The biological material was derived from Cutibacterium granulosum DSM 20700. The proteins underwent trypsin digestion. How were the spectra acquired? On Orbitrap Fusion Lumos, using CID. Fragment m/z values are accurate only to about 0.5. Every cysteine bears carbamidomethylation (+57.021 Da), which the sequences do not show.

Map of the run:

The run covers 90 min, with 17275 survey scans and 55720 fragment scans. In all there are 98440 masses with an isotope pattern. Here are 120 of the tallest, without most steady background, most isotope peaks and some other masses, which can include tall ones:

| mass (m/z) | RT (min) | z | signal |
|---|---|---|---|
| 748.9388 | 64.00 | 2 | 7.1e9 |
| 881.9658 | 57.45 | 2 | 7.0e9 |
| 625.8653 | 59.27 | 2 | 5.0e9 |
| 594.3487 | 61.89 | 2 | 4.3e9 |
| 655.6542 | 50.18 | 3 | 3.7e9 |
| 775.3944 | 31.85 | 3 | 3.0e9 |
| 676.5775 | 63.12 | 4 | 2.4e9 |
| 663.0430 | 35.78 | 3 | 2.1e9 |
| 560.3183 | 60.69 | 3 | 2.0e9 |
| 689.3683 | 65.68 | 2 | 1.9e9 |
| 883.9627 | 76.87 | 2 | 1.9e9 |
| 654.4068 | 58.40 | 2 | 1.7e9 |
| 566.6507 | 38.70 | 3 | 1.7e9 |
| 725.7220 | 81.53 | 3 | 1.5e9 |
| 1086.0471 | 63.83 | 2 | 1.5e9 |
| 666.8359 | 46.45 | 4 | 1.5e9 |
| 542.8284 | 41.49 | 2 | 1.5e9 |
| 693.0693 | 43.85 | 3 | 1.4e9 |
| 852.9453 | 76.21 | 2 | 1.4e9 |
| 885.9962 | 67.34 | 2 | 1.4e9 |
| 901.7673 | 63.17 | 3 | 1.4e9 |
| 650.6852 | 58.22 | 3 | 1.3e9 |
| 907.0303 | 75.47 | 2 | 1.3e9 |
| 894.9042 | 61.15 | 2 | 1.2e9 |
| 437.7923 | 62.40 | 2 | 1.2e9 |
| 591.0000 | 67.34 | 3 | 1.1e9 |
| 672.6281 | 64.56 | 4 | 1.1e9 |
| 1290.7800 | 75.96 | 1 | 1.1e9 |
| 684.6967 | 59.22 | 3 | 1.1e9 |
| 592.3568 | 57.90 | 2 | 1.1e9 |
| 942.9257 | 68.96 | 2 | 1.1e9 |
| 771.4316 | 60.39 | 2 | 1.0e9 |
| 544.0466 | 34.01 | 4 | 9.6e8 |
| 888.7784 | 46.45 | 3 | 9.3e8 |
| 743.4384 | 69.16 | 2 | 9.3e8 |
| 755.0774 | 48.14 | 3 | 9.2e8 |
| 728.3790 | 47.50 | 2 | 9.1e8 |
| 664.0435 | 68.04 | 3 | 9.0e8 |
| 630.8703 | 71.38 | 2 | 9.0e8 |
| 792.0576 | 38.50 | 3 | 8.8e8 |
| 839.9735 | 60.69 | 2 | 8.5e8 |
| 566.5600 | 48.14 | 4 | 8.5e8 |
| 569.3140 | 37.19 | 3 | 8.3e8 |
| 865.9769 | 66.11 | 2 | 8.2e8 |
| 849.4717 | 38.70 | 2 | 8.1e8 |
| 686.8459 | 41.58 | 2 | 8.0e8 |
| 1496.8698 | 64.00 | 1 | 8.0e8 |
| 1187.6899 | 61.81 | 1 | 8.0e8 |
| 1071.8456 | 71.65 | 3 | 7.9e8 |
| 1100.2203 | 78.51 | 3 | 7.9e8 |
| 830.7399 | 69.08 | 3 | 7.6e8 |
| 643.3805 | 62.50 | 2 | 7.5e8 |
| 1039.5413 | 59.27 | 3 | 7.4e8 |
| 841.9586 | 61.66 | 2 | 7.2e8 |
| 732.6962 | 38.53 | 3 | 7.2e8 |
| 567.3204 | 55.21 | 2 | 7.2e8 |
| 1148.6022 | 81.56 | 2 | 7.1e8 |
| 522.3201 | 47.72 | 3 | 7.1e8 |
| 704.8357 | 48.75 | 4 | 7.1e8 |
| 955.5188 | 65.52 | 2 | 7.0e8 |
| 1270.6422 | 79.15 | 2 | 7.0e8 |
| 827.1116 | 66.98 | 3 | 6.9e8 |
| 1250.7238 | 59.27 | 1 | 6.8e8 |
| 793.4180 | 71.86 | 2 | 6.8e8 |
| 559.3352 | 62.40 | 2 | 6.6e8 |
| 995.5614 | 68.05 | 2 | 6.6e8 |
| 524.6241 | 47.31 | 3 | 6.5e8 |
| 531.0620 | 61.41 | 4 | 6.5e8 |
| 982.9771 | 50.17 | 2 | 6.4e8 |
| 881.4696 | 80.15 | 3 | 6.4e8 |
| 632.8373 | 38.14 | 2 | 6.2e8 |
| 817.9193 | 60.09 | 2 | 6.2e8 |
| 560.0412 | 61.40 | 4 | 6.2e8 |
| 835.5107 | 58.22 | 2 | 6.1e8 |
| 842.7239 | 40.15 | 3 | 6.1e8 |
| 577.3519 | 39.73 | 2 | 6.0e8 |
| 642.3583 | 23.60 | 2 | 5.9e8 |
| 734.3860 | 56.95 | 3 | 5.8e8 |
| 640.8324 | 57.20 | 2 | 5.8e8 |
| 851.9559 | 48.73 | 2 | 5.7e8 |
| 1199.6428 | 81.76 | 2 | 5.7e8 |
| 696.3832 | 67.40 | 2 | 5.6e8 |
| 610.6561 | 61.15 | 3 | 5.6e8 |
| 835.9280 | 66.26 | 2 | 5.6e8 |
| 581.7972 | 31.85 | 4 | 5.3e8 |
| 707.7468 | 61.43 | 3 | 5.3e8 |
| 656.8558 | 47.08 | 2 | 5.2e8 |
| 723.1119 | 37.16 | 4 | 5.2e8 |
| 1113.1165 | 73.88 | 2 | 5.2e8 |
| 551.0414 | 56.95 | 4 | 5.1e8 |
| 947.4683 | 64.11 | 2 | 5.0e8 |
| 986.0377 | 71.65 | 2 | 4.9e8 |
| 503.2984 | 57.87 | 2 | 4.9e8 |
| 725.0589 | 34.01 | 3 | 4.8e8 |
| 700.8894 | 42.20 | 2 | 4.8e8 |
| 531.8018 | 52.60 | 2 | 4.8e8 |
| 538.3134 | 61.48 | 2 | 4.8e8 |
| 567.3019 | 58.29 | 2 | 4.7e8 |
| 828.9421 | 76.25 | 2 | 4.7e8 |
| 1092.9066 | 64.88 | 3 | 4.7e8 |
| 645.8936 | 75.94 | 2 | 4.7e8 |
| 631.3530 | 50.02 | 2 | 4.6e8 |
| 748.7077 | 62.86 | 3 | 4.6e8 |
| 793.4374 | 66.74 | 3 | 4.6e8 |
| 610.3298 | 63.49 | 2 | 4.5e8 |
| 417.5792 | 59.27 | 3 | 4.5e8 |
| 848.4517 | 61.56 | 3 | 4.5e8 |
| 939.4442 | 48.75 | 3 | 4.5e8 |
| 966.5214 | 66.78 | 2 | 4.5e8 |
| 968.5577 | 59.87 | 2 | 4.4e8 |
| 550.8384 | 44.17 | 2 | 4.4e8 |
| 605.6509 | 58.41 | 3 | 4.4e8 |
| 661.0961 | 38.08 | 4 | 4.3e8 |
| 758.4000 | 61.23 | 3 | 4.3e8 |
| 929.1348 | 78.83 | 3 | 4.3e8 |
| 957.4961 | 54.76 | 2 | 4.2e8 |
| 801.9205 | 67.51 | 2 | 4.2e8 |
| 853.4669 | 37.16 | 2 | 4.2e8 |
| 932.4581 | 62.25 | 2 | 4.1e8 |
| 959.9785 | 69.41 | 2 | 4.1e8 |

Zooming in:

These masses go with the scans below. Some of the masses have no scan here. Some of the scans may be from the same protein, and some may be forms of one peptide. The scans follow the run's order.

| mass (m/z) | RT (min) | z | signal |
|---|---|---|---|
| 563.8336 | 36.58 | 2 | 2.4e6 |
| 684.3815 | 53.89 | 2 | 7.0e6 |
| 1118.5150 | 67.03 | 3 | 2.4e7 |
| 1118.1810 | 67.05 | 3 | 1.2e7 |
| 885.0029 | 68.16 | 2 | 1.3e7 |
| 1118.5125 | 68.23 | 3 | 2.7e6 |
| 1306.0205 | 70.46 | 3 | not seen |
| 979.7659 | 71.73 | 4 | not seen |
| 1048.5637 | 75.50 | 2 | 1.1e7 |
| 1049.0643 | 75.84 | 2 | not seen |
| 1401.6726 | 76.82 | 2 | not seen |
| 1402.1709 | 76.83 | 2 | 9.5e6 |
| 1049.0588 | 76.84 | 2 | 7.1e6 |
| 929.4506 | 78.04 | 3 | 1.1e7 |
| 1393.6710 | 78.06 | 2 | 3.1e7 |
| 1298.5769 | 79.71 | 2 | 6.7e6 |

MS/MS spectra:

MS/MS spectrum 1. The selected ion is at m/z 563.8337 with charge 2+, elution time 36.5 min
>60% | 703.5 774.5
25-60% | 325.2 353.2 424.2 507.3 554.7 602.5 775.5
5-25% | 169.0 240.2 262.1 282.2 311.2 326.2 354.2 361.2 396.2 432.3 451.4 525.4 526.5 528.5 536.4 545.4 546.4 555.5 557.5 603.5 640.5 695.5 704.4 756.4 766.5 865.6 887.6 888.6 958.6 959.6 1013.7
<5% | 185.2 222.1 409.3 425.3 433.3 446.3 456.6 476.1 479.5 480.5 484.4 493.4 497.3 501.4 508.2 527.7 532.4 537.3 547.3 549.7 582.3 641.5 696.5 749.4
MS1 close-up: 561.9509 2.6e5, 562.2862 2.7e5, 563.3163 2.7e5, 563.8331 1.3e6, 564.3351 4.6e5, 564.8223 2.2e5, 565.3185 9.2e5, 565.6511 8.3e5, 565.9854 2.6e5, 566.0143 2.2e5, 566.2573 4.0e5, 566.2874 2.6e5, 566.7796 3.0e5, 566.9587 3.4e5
Ion assignments:
* 262.1 = y2 +SR
* 361.2 = y3 +V
* 432.3 = y4 +A
* 545.4 = y5 +L
* 602.5 = y6 +G
* 703.5 = y7 +T
* 774.5 = y8 +A
* 887.6 = y9 +I
* 958.6 = y10 +A
* 528.5 = y11++ +P
* 169.0 = b2 +AP
* 240.2 = b3 +A
* 353.2 = b4 +I
* 424.2 = b5 +A
* 525.4 = b6 +T
* 582.3 = b7 +G
* 695.5 = b8 +L
* 766.5 = b9 +A
* 865.6 = b10 +V
* 756.4 = y8-H2O
* 222.1 = b3-H2O
* 507.3 = b6-H2O
* 325.2 = a4
* 396.2 = a5
* 497.3 = a6
* 554.7 = prec-H2O++
* 354.2 = b4 iso1
* 425.3 = b5 iso1
* 433.3 = y4 iso1
* 508.2 = b6-H2O iso1
* 526.5 = b6 iso1
* 603.5 = y6 iso1
* 696.5 = b8 iso1
* 704.4 = y7 iso1
* 775.5 = y8 iso1
* 888.6 = y9 iso1
* 959.6 = y10 iso1
Sequence: APAIATGLAVSR
Posterior probability: 0.99

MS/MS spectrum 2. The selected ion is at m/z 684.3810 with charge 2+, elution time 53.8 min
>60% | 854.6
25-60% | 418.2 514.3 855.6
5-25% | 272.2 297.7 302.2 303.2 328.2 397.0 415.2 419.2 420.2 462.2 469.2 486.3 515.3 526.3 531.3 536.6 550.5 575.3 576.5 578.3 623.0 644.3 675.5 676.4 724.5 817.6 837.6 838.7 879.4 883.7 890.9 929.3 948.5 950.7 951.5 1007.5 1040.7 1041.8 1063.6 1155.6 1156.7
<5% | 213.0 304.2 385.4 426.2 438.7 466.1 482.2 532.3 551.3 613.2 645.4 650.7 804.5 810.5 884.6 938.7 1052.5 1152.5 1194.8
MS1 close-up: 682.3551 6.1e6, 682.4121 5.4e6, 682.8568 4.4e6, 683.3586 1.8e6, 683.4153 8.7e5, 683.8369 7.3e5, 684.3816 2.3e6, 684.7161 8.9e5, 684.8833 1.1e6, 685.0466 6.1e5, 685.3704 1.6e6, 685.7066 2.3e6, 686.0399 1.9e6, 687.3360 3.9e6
Ion assignments:
* 418.2 = y4
* 531.3 = y5 +L
* 644.3 = y6 +L
* 854.6 = y8 +PI
* 1040.7 = y10 +GE
* 1155.6 = y11 +D
* 578.3 = y11++
* 213.0 = b2 +LV
* 328.2 = b3 +D
* 385.4 = b4 +G
* 514.3 = b5 +E
* 724.5 = b7 +PI
* 950.7 = b9 +LL
* 1007.5 = b10 +G
* 272.2 = y2-H2O
* 486.3 = a5
* 675.5 = prec-H2O++
* 515.3 = b5 iso1
* 532.3 = y5 iso1
* 645.4 = y6 iso1
* 855.6 = y8 iso1
* 951.5 = b9 iso1
* 1156.7 = y11 iso1
Sequence: LVDGEPILLGADR
Posterior probability: 0.99

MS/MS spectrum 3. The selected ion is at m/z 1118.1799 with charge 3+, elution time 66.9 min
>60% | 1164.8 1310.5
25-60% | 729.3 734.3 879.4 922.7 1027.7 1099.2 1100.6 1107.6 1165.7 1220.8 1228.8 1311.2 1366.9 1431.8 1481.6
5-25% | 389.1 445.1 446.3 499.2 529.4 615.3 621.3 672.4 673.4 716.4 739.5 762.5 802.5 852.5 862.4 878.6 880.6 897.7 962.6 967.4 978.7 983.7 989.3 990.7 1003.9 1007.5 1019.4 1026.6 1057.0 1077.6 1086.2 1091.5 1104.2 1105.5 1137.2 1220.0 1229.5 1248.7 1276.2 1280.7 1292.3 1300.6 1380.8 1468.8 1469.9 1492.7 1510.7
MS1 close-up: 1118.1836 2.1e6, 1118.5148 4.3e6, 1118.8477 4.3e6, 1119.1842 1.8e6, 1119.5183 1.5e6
Ion assignments:
* 672.4 = y6
* 729.3 = y7 +G
* 1077.6 = y10 +GYK
* 922.7 = y17++
* 1027.7 = y19++ +PI
* 1107.6 = y20++ +C
* 1164.8 = y21++ +N
* 1228.8 = y22++ +Q
* 1310.5 = y23++ +Y
* 1366.9 = y24++ +I
* 621.3 = b6
* 734.3 = b7 +I
* 1248.7 = b22++
* 716.4 = b7-H2O
* 879.4 = b8-H2O
* 1492.7 = b13-NH3
* 1380.8 = b25-H2O++
* 1007.5 = b18++ or b9-H2O
Sequence: GTSFVEIYQNCPIFNDGAFDGYKGPEAAER
Posterior probability: 0.90

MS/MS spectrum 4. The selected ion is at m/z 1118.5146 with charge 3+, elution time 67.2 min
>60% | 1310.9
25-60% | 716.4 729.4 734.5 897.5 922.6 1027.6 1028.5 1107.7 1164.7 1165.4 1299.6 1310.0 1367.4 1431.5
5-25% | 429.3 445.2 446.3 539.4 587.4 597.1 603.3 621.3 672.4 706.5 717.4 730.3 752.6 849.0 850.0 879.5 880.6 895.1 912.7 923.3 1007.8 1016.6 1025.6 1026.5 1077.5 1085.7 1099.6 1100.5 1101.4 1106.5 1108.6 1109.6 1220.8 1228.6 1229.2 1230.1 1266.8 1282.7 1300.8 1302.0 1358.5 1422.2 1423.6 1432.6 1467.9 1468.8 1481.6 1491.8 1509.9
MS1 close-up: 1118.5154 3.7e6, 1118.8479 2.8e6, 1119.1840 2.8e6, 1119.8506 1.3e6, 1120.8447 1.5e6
Ion assignments:
* 446.3 = y4
* 672.4 = y6 +PE
* 729.4 = y7 +G
* 1077.5 = y10 +GYK
* 539.4 = y10++
* 1467.9 = y14
* 849.0 = y16++ +ND
* 922.6 = y17++ +F
* 1027.6 = y19++ +PI
* 1107.7 = y20++ +C
* 1164.7 = y21++ +N
* 1228.6 = y22++ +Q
* 1310.0 = y23++ +Y
* 1431.5 = y25++ +EI
* 621.3 = b6
* 897.5 = b8 +IY
* 1025.6 = b9 +Q
* 1299.6 = b11 +NC
* 1509.9 = b13 +PI
* 1007.8 = b18++
* 603.3 = b6-H2O
* 716.4 = b7-H2O
* 879.5 = b8-H2O
* 1282.7 = b11-NH3
* 1491.8 = b13-H2O
* 429.3 = y4-NH3 or y8++
* 734.5 = b7 or y14++
* 717.4 = b7-H2O iso1
* 730.3 = y7 iso1
* 1468.8 = y14 iso1
Sequence: GTSFVEIYQNCPIFNDGAFDGYKGPEAAER selected as M+1
Posterior probability: 0.95

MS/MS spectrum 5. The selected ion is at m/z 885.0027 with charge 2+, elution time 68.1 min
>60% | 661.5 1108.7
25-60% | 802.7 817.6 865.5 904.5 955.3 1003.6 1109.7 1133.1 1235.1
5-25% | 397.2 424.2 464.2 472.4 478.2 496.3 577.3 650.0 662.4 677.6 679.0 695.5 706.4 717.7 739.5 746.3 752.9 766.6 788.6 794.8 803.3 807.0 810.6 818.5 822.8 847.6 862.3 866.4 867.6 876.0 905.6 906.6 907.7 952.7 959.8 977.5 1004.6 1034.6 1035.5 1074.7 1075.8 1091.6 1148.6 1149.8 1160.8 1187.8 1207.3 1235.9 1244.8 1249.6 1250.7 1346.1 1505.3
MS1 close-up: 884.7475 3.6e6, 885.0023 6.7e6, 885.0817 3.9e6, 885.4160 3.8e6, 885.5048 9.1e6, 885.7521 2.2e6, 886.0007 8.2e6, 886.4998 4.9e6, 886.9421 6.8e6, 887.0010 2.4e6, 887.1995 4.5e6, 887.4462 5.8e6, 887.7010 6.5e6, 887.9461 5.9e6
Relative to scan 1, this peptide measures about 642.34 Da heavier. The peaks in common include that scan's b8, b9 and b10. Shifted by that mass: scan 1's y2 to 904.5 (y8 here), y3 to 1003.6 (y9 here), y4 to 1074.7 (y10 here), y5 to 1187.8 (y11 here), y6 to 1244.8 (y12 here).
Ion assignments:
* 661.5 = y6
* 817.6 = y7 +R
* 904.5 = y8 +S
* 1003.6 = y9 +V
* 1074.7 = y10 +A
* 1187.8 = y11 +L
* 1244.8 = y12 +G
* 695.5 = b8
* 766.6 = b9 +A
* 865.5 = b10 +V
* 952.7 = b11 +S
* 1108.7 = b12 +R
* 717.7 = b15++ +PDL
* 802.7 = b17++ +AV
* 677.6 = b8-H2O
* 847.6 = b10-H2O
* 1091.6 = b12-NH3
* 876.0 = prec-H2O++
* 662.4 = y6 iso1
* 818.5 = y7 iso1
* 866.4 = b10 iso1
* 905.6 = y8 iso1
* 1004.6 = y9 iso1
* 1075.8 = y10 iso1
* 1109.7 = b12 iso1
Sequence: APAIATGLAVSRPDLAVF
Posterior probability: 0.99

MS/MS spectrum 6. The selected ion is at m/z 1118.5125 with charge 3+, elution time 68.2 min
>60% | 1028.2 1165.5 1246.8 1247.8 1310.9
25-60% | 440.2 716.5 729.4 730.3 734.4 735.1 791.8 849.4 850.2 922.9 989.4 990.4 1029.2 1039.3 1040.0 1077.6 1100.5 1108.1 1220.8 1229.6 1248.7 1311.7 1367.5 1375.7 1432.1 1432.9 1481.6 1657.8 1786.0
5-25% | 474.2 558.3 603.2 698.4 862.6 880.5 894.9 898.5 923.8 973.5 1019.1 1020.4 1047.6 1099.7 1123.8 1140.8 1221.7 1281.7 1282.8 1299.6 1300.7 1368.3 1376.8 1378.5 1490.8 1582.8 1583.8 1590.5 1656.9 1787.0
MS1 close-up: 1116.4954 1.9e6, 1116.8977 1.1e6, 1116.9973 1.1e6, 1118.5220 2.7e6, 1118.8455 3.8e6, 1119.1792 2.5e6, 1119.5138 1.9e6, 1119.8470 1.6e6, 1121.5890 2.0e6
Against scan 3, this peptide measures about 1.00 Da heavier. Shared peaks include that scan's b7, y7, y10, y17++, y20++ and y23++.
Ion assignments:
* 729.4 = y7
* 1020.4 = y9 +YK
* 1077.6 = y10 +G
* 1582.8 = y15
* 791.8 = y15++
* 849.4 = y16++ +N[Deamidated]
* 922.9 = y17++ +F
* 1028.2 = y19++ +PI
* 1108.1 = y20++ +C
* 1165.5 = y21++ +N
* 1310.9 = y23++ +YQ
* 1367.5 = y24++ +I
* 1432.1 = y25++ +E
* 734.4 = b7
* 1299.6 = b11
* 1656.9 = b14 +PIF
* 1590.5 = b29++
* 558.3 = y5-NH3
* 1019.1 = y19-H2O++
* 474.2 = b5-H2O
* 603.2 = b6-H2O
* 716.5 = b7-H2O
* 1281.7 = b11-H2O
* 1378.5 = b12-H2O
* 730.3 = y7 iso1
* 1300.7 = b11 iso1
* 1583.8 = y15 iso1
* 1657.8 = b14 iso1
Sequence: GTSFVEIYQNCPIFN[Deamidated]DGAFDGYKGPEAAER
Posterior probability: 0.80

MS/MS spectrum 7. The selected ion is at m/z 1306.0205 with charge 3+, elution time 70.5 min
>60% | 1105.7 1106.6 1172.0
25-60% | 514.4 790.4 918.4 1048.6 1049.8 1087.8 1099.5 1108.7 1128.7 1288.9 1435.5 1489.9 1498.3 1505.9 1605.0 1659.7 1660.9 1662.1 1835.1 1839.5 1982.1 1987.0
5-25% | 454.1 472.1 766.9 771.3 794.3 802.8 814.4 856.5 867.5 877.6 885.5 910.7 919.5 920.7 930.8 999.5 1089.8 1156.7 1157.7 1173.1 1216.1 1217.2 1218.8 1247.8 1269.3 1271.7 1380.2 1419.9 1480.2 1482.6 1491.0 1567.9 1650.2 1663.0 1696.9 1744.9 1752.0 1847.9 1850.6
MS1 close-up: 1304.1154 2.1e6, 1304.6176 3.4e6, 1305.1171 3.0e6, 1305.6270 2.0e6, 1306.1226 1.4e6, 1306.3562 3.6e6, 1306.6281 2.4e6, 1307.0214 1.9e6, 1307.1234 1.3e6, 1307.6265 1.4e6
Ion assignments:
* 514.4 = y4
* 877.6 = y7 +HLI
* 1048.6 = y9 +GN
* 1105.7 = y10 +G
* 1218.8 = y11 +I
* 1489.9 = y14 +ALS
* 1605.0 = y15 +D
* 1662.1 = y16 +G
* 1482.6 = y28++
* 1108.7 = b12
* 802.8 = b17++
* 1247.8 = b38+++
* 1087.8 = y10-H2O
* 1049.8 = y9 iso1
* 1106.6 = y10 iso1
* 1491.0 = y14 iso1
* 1663.0 = y16 iso1
Sequence: APAIATGLAVSRPDLAVFVMTGDGDALSIGGNHLIHAMR selected as M+1
Posterior probability: 0.35

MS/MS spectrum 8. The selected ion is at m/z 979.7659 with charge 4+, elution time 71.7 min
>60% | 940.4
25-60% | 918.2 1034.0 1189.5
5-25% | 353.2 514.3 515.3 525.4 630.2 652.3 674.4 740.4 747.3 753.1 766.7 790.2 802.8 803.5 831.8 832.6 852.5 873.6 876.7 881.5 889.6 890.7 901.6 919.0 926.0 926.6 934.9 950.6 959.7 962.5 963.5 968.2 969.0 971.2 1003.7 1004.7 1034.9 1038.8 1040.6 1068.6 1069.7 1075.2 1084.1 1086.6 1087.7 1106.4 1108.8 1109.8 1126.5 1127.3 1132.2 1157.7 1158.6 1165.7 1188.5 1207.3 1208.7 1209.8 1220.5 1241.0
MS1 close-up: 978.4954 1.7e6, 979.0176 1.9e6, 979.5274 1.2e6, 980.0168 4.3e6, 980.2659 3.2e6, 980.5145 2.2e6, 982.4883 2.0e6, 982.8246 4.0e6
Compared with scan 5, this peptide measures about 2147.04 Da heavier. Recurring here: that scan's b9, b12 and b17++.
Ion assignments:
* 514.3 = y4
* 740.4 = y6 +LI
* 889.6 = y17++
* 918.2 = y18++ +G
* 1034.0 = y20++ +MT
* 353.2 = b4
* 766.7 = b9
* 1108.8 = b12 +VSR
* 753.1 = b16++
* 802.8 = b17++ +V
* 926.0 = b19++ +FV
* 959.7 = y19-H2O++
Sequence: APAIATGLAVSRPDLAVFVMTGDGDALSIGGN[Deamidated]HLIHAMR
Posterior probability: 0.75

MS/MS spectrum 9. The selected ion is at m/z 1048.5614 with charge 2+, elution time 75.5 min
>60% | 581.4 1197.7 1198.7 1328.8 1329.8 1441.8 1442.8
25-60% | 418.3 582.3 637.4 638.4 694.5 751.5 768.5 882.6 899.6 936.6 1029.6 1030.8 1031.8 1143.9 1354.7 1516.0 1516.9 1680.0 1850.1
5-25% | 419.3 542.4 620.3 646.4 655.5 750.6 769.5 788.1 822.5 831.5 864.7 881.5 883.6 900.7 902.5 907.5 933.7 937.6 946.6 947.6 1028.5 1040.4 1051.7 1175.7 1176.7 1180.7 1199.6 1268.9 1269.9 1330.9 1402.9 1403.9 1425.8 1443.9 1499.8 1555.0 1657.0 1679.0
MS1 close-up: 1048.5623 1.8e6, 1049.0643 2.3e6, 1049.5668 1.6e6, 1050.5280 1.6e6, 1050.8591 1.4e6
Ion assignments:
* 418.3 = y4
* 581.4 = y5 +Y
* 694.5 = y6 +I
* 822.5 = y7 +Q
* 936.6 = y8 +N
* 1197.7 = y10 +FN
* 1328.8 = y11 +M
* 1441.8 = y12 +L
* 1555.0 = y13 +I
* 542.4 = b5
* 655.5 = b6 +I
* 768.5 = b7 +L
* 899.6 = b8 +M
* 1402.9 = b12
* 1516.0 = b13 +I
* 1679.0 = b14 +Y
* 1180.7 = y10-NH3
* 637.4 = b6-H2O
* 750.6 = b7-H2O
* 751.5 = b7-NH3
* 881.5 = b8-H2O
* 882.6 = b8-NH3
* 1029.6 = b9-NH3
* 419.3 = y4 iso1
* 582.3 = y5 iso1
* 769.5 = b7 iso1
* 883.6 = b8-NH3 iso1
* 900.7 = b8 iso1
* 937.6 = y8 iso1
* 1198.7 = y10 iso1
* 1403.9 = b12 iso1
* 1516.9 = b13 iso1
Sequence: NVNLTILMFNNQIYGLTK
Posterior probability: 0.99

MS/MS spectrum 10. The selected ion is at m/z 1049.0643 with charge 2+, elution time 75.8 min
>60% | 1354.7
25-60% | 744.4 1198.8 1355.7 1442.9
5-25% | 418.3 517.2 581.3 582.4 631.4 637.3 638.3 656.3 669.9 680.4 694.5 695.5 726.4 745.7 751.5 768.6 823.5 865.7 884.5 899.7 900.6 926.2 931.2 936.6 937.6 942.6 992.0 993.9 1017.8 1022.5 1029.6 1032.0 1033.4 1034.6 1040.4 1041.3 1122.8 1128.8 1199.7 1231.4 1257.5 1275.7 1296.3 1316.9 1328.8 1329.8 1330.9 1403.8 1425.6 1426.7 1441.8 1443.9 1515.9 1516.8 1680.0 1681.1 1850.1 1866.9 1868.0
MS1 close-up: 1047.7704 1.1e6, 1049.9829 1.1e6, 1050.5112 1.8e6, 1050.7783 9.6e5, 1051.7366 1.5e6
Compared with scan 9, the neutral mass is about 1.01 Da heavier. Shared peaks include scan 9's b7, b8, y4, y5 and y6.
Ion assignments:
* 418.3 = y4
* 581.3 = y5 +Y
* 694.5 = y6 +I
* 823.5 = y7 +Q[Deamidated]
* 937.6 = y8 +N
* 1198.8 = y10 +FN
* 1329.8 = y11 +M
* 1442.9 = y12 +L
* 942.6 = y16++
* 768.6 = b7
* 899.7 = b8 +M
* 1403.8 = b12
* 1680.0 = b14 +IY
* 1850.1 = b16 +GL
* 637.3 = b6-H2O
* 751.5 = b7-NH3
* 1029.6 = b9-NH3
* 1040.4 = prec-H2O++
* 695.5 = y6 iso1
* 1199.7 = y10 iso1
* 1330.9 = y11 iso1
* 1443.9 = y12 iso1
* 1681.1 = b14 iso1
Sequence: NVNLTILMFNNQ[Deamidated]IYGLTK
Posterior probability: 0.55
Other candidates: NVNLTILMFNN[Deamidated]QIYGLTK (prob. 0.25); NVNLTILMFN[Deamidated]NQIYGLTK (prob. 0.15)
The fragments leave the site open.

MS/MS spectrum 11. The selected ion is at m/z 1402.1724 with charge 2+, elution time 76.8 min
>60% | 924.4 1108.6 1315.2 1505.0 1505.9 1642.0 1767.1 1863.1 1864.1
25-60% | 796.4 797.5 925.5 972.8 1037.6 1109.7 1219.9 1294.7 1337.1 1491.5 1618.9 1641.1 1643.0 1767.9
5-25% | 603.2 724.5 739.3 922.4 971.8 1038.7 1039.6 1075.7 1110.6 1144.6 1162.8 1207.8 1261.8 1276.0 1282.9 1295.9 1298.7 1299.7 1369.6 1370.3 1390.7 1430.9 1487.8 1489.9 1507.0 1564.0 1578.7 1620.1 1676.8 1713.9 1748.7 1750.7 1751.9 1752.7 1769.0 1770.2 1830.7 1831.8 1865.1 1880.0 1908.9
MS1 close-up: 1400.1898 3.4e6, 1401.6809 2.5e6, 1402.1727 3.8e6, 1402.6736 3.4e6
Ion assignments:
* 739.3 = y6
* 796.4 = y7 +G
* 924.4 = y9 +GA
* 1037.6 = y10 +L
* 1108.6 = y11 +A
* 1294.7 = y13 +SV
* 1505.0 = y15 +PL
* 1618.9 = y16 +N
* 1863.1 = y18 +PF
* 1298.7 = b12
* 1487.8 = y15-NH3
* 922.4 = b9-H2O
* 1578.7 = b15-NH3
* 1676.8 = b16-H2O
* 925.5 = y9 iso1
* 1038.7 = y10 iso1
* 1109.7 = y11 iso1
* 1295.9 = y13 iso1
* 1299.7 = b12 iso1
* 1505.9 = y15 iso1
* 1620.1 = y16 iso1
Sequence: SSPM[Oxidation]GSVDYPFNPLSVALGAGCSFVAR selected as M+1
Posterior probability: 0.75
Other candidates: SSPM[Oxidation]GSVDYPFN[Deamidated]PLSVALGAGCSFVAR (prob. 0.10)
The extra dalton could be deamidation or an isotope peak.

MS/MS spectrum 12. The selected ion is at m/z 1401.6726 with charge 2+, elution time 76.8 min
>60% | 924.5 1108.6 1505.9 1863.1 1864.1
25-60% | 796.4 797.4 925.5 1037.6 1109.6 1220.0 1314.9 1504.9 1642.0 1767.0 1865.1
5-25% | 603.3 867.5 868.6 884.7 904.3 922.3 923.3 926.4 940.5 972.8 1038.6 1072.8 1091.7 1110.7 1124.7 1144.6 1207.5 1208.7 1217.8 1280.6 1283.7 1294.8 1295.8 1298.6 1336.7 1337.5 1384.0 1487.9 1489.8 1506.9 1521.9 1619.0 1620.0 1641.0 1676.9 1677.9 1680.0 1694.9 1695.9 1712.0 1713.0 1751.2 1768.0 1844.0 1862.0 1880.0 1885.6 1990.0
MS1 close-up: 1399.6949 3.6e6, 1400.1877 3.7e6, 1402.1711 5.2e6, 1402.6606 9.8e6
Ion assignments:
* 796.4 = y7
* 867.5 = y8 +A
* 924.5 = y9 +G
* 1037.6 = y10 +L
* 1108.6 = y11 +A
* 1294.8 = y13 +SV
* 1504.9 = y15 +PL
* 1619.0 = y16 +N
* 1863.1 = y18 +PF
* 1314.9 = y25++
* 940.5 = b9
* 1298.6 = b12 +PFN
* 1694.9 = b16
* 1280.6 = b12-H2O
* 1676.9 = b16-H2O
* 1677.9 = b16-NH3
* 1862.0 = b18-NH3
* 1990.0 = b20-NH3
* 868.6 = y8 iso1
* 925.5 = y9 iso1
* 1038.6 = y10 iso1
* 1109.6 = y11 iso1
* 1295.8 = y13 iso1
* 1620.0 = y16 iso1
* 1695.9 = b16 iso1
* 1864.1 = y18 iso1
Sequence: SSPM[Oxidation]GSVDYPFNPLSVALGAGCSFVAR
Posterior probability: 0.90

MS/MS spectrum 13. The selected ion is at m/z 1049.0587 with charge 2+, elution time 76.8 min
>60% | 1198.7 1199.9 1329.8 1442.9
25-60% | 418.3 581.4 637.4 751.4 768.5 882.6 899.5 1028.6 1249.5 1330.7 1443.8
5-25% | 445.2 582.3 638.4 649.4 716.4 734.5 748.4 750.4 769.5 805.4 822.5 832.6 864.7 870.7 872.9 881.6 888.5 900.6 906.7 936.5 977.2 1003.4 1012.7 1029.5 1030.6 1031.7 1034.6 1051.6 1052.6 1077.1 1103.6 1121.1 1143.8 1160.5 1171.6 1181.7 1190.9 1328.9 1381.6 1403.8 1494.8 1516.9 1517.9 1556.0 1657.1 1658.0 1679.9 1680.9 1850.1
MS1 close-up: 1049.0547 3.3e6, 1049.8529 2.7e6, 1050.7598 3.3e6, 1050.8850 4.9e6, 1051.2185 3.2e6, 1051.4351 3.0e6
Against scan 9, this peptide measures about 0.99 Da heavier. The peaks in common include scan 9's b7, b8, y4, y5 and y7.
Ion assignments:
* 418.3 = y4
* 581.4 = y5 +Y
* 822.5 = y7 +QI
* 1051.6 = y9 +NN[Deamidated]
* 1198.7 = y10 +F
* 1329.8 = y11 +M
* 1442.9 = y12 +L
* 1556.0 = y13 +I
* 1657.1 = y14 +T
* 768.5 = b7
* 899.5 = b8 +M
* 1403.8 = b12
* 1516.9 = b13 +I
* 1679.9 = b14 +Y
* 1850.1 = b16 +GL
* 1034.6 = y9-NH3
* 637.4 = b6-H2O
* 750.4 = b7-H2O
* 751.4 = b7-NH3
* 881.6 = b8-H2O
* 882.6 = b8-NH3
* 1028.6 = b9-H2O
* 582.3 = y5 iso1
* 769.5 = b7 iso1
* 900.6 = b8 iso1
* 1029.5 = b9-H2O iso1
* 1052.6 = y9 iso1
* 1199.9 = y10 iso1
* 1330.7 = y11 iso1
* 1443.8 = y12 iso1
* 1517.9 = b13 iso1
* 1658.0 = y14 iso1
Sequence: NVNLTILMFNN[Deamidated]QIYGLTK
Posterior probability: 0.60
Other candidates: NVNLTILMFN[Deamidated]NQIYGLTK (prob. 0.40)
The fragments leave the site open.

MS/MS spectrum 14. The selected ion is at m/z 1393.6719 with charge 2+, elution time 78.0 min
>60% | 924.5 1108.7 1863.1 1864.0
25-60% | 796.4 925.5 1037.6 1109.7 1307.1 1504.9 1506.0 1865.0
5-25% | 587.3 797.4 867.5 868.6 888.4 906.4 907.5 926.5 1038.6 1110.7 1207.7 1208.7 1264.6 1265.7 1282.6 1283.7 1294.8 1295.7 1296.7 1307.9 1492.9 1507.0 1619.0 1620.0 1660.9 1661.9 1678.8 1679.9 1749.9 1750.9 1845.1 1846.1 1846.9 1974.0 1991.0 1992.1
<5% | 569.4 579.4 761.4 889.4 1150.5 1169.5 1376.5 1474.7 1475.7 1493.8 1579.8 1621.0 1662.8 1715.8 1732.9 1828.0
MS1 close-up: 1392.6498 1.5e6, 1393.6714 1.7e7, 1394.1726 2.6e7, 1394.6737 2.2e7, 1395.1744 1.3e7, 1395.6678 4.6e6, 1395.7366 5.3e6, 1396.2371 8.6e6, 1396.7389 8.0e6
Against scan 12, this peptide measures about 16.00 Da lighter. The peaks in common include that scan's y7, y8, y10, y11, y13, y15, y16 and y18. Moved by the same mass: scan 12's b12 to 1282.6, b16 to 1678.8.
Ion assignments:
* 579.4 = y5
* 796.4 = y7 +GC
* 867.5 = y8 +A
* 1037.6 = y10 +LG
* 1108.7 = y11 +A
* 1207.7 = y12 +V
* 1294.8 = y13 +S
* 1504.9 = y15 +PL
* 1619.0 = y16 +N
* 1863.1 = y18 +PF
* 761.4 = b8
* 1282.6 = b12
* 1492.9 = b14 +PL
* 1579.8 = b15 +S
* 1678.8 = b16 +V
* 1749.9 = b17 +A
* 1991.0 = b20 +LGA
* 906.4 = b9-H2O
* 1150.5 = b11-H2O
* 1264.6 = b12-H2O
* 1265.7 = b12-NH3
* 1474.7 = b14-H2O
* 1660.9 = b16-H2O
* 1732.9 = b17-NH3
* 1974.0 = b20-NH3
* 924.5 = y9 or b9
* 1845.1 = y18-H2O or b18-H2O
* 797.4 = y7 iso1
* 868.6 = y8 iso1
* 1038.6 = y10 iso1
* 1109.7 = y11 iso1
* 1208.7 = y12 iso1
* 1283.7 = b12 iso1
* 1295.7 = y13 iso1
* 1493.8 = b14 iso1
* 1506.0 = y15 iso1
* 1620.0 = y16 iso1
* 1750.9 = b17 iso1
* 1864.0 = y18 iso1
Sequence: SSPMGSVDYPFNPLSVALGAGCSFVAR
Posterior probability: 0.90

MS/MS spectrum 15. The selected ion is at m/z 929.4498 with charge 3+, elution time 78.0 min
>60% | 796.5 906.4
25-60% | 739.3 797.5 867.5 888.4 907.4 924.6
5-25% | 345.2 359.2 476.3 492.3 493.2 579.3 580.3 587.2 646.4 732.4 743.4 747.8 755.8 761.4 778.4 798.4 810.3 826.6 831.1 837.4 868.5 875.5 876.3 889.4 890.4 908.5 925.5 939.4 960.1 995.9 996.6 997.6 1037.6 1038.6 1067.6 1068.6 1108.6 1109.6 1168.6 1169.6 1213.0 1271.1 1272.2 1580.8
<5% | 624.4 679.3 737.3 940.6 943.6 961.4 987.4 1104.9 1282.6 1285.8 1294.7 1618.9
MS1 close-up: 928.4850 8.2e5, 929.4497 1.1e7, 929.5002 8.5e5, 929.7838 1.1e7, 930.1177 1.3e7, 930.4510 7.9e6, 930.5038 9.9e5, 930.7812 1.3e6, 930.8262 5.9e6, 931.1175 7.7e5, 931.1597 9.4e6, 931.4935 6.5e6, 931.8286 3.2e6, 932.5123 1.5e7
Same neutral mass as scan 14, at another charge and at about the same time. Shared peaks include that scan's b12, y5, y7, y8, y10, y11, y13 and y16.
Ion assignments:
* 345.2 = y3 +VAR
* 492.3 = y4 +F
* 579.3 = y5 +S
* 739.3 = y6 +C
* 796.5 = y7 +G
* 867.5 = y8 +A
* 924.6 = y9 +G
* 1037.6 = y10 +L
* 1108.6 = y11 +A
* 1294.7 = y13 +SV
* 1618.9 = y16 +NPL
* 810.3 = y16++
* 646.4 = b7
* 761.4 = b8 +D
* 1168.6 = b11 +YPF
* 1282.6 = b12 +N
* 875.5 = b17++
* 995.9 = b20++ +LGA
* 1271.1 = b25++
* 778.4 = y7-H2O
* 743.4 = b8-H2O
* 906.4 = b9-H2O
* 831.1 = b16-H2O++
* 493.2 = y4 iso1
* 797.5 = y7 iso1
* 868.5 = y8 iso1
* 907.4 = b9-H2O iso1
* 925.5 = y9 iso1
* 1038.6 = y10 iso1
* 1109.6 = y11 iso1
* 1169.6 = b11 iso1
Sequence: SSPMGSVDYPFNPLSVALGAGCSFVAR
Posterior probability: 0.99

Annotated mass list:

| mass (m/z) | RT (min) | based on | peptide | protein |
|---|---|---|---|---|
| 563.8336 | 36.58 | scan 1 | APAIATGLAVSR | 2-oxoacid:ferredoxin oxidoreductase subunit beta (A0A9X5R3Q0) |
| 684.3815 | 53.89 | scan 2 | LVDGEPILLGADR | 2-oxoacid:ferredoxin oxidoreductase subunit beta (A0A9X5R3Q0) |
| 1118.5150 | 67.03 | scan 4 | GTSFVEIYQNCPIFNDGAFDGYKGPEAAER selected as M+1 | 2-oxoacid:ferredoxin oxidoreductase subunit beta (A0A9X5R3Q0) |
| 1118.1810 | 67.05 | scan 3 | GTSFVEIYQNCPIFNDGAFDGYKGPEAAER | 2-oxoacid:ferredoxin oxidoreductase subunit beta (A0A9X5R3Q0) |
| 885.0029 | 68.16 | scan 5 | APAIATGLAVSRPDLAVF | 2-oxoacid:ferredoxin oxidoreductase subunit beta (A0A9X5R3Q0) |
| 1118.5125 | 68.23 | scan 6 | GTSFVEIYQNCPIFN[Deamidated]DGAFDGYKGPEAAER (uncertain) | 2-oxoacid:ferredoxin oxidoreductase subunit beta (A0A9X5R3Q0), if the peptide is right |
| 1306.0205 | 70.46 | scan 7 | APAIATGLAVSRPDLAVFVMTGDGDALSIGGNHLIHAMR selected as M+1 (only a guess) | 2-oxoacid:ferredoxin oxidoreductase subunit beta (A0A9X5R3Q0), if the peptide is right |
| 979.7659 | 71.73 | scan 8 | APAIATGLAVSRPDLAVFVMTGDGDALSIGGN[Deamidated]HLIHAMR (uncertain) | 2-oxoacid:ferredoxin oxidoreductase subunit beta (A0A9X5R3Q0), if the peptide is right |
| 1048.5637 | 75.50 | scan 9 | NVNLTILMFNNQIYGLTK | 2-oxoacid:ferredoxin oxidoreductase subunit beta (A0A9X5R3Q0) |
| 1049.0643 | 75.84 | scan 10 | NVNLTILMFNNQ[Deamidated]IYGLTK (site uncertain) | 2-oxoacid:ferredoxin oxidoreductase subunit beta (A0A9X5R3Q0) |
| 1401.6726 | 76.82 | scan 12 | SSPM[Oxidation]GSVDYPFNPLSVALGAGCSFVAR | 2-oxoacid:ferredoxin oxidoreductase subunit beta (A0A9X5R3Q0) |
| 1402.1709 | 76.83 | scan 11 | SSPM[Oxidation]GSVDYPFNPLSVALGAGCSFVAR selected as M+1 (uncertain) | 2-oxoacid:ferredoxin oxidoreductase subunit beta (A0A9X5R3Q0) |
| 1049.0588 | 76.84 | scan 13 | NVNLTILMFNN[Deamidated]QIYGLTK (site uncertain) | 2-oxoacid:ferredoxin oxidoreductase subunit beta (A0A9X5R3Q0) |
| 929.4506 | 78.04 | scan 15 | SSPMGSVDYPFNPLSVALGAGCSFVAR | 2-oxoacid:ferredoxin oxidoreductase subunit beta (A0A9X5R3Q0) |
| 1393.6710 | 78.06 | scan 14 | SSPMGSVDYPFNPLSVALGAGCSFVAR | 2-oxoacid:ferredoxin oxidoreductase subunit beta (A0A9X5R3Q0) |
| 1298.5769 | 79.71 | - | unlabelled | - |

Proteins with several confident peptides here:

- Scans 1, 2, 3, 4, 5, 9, 10, 11, 12, 13, 14 and 15: 6 peptides of 2-oxoacid:ferredoxin oxidoreductase subunit beta (L860_01050, A0A9X5R3Q0). These scans cover residues 93-110, 133-150, 165-191, 212-241 and 245-257 of its 363 residues. Scans 6, 7 and 8 may belong here too.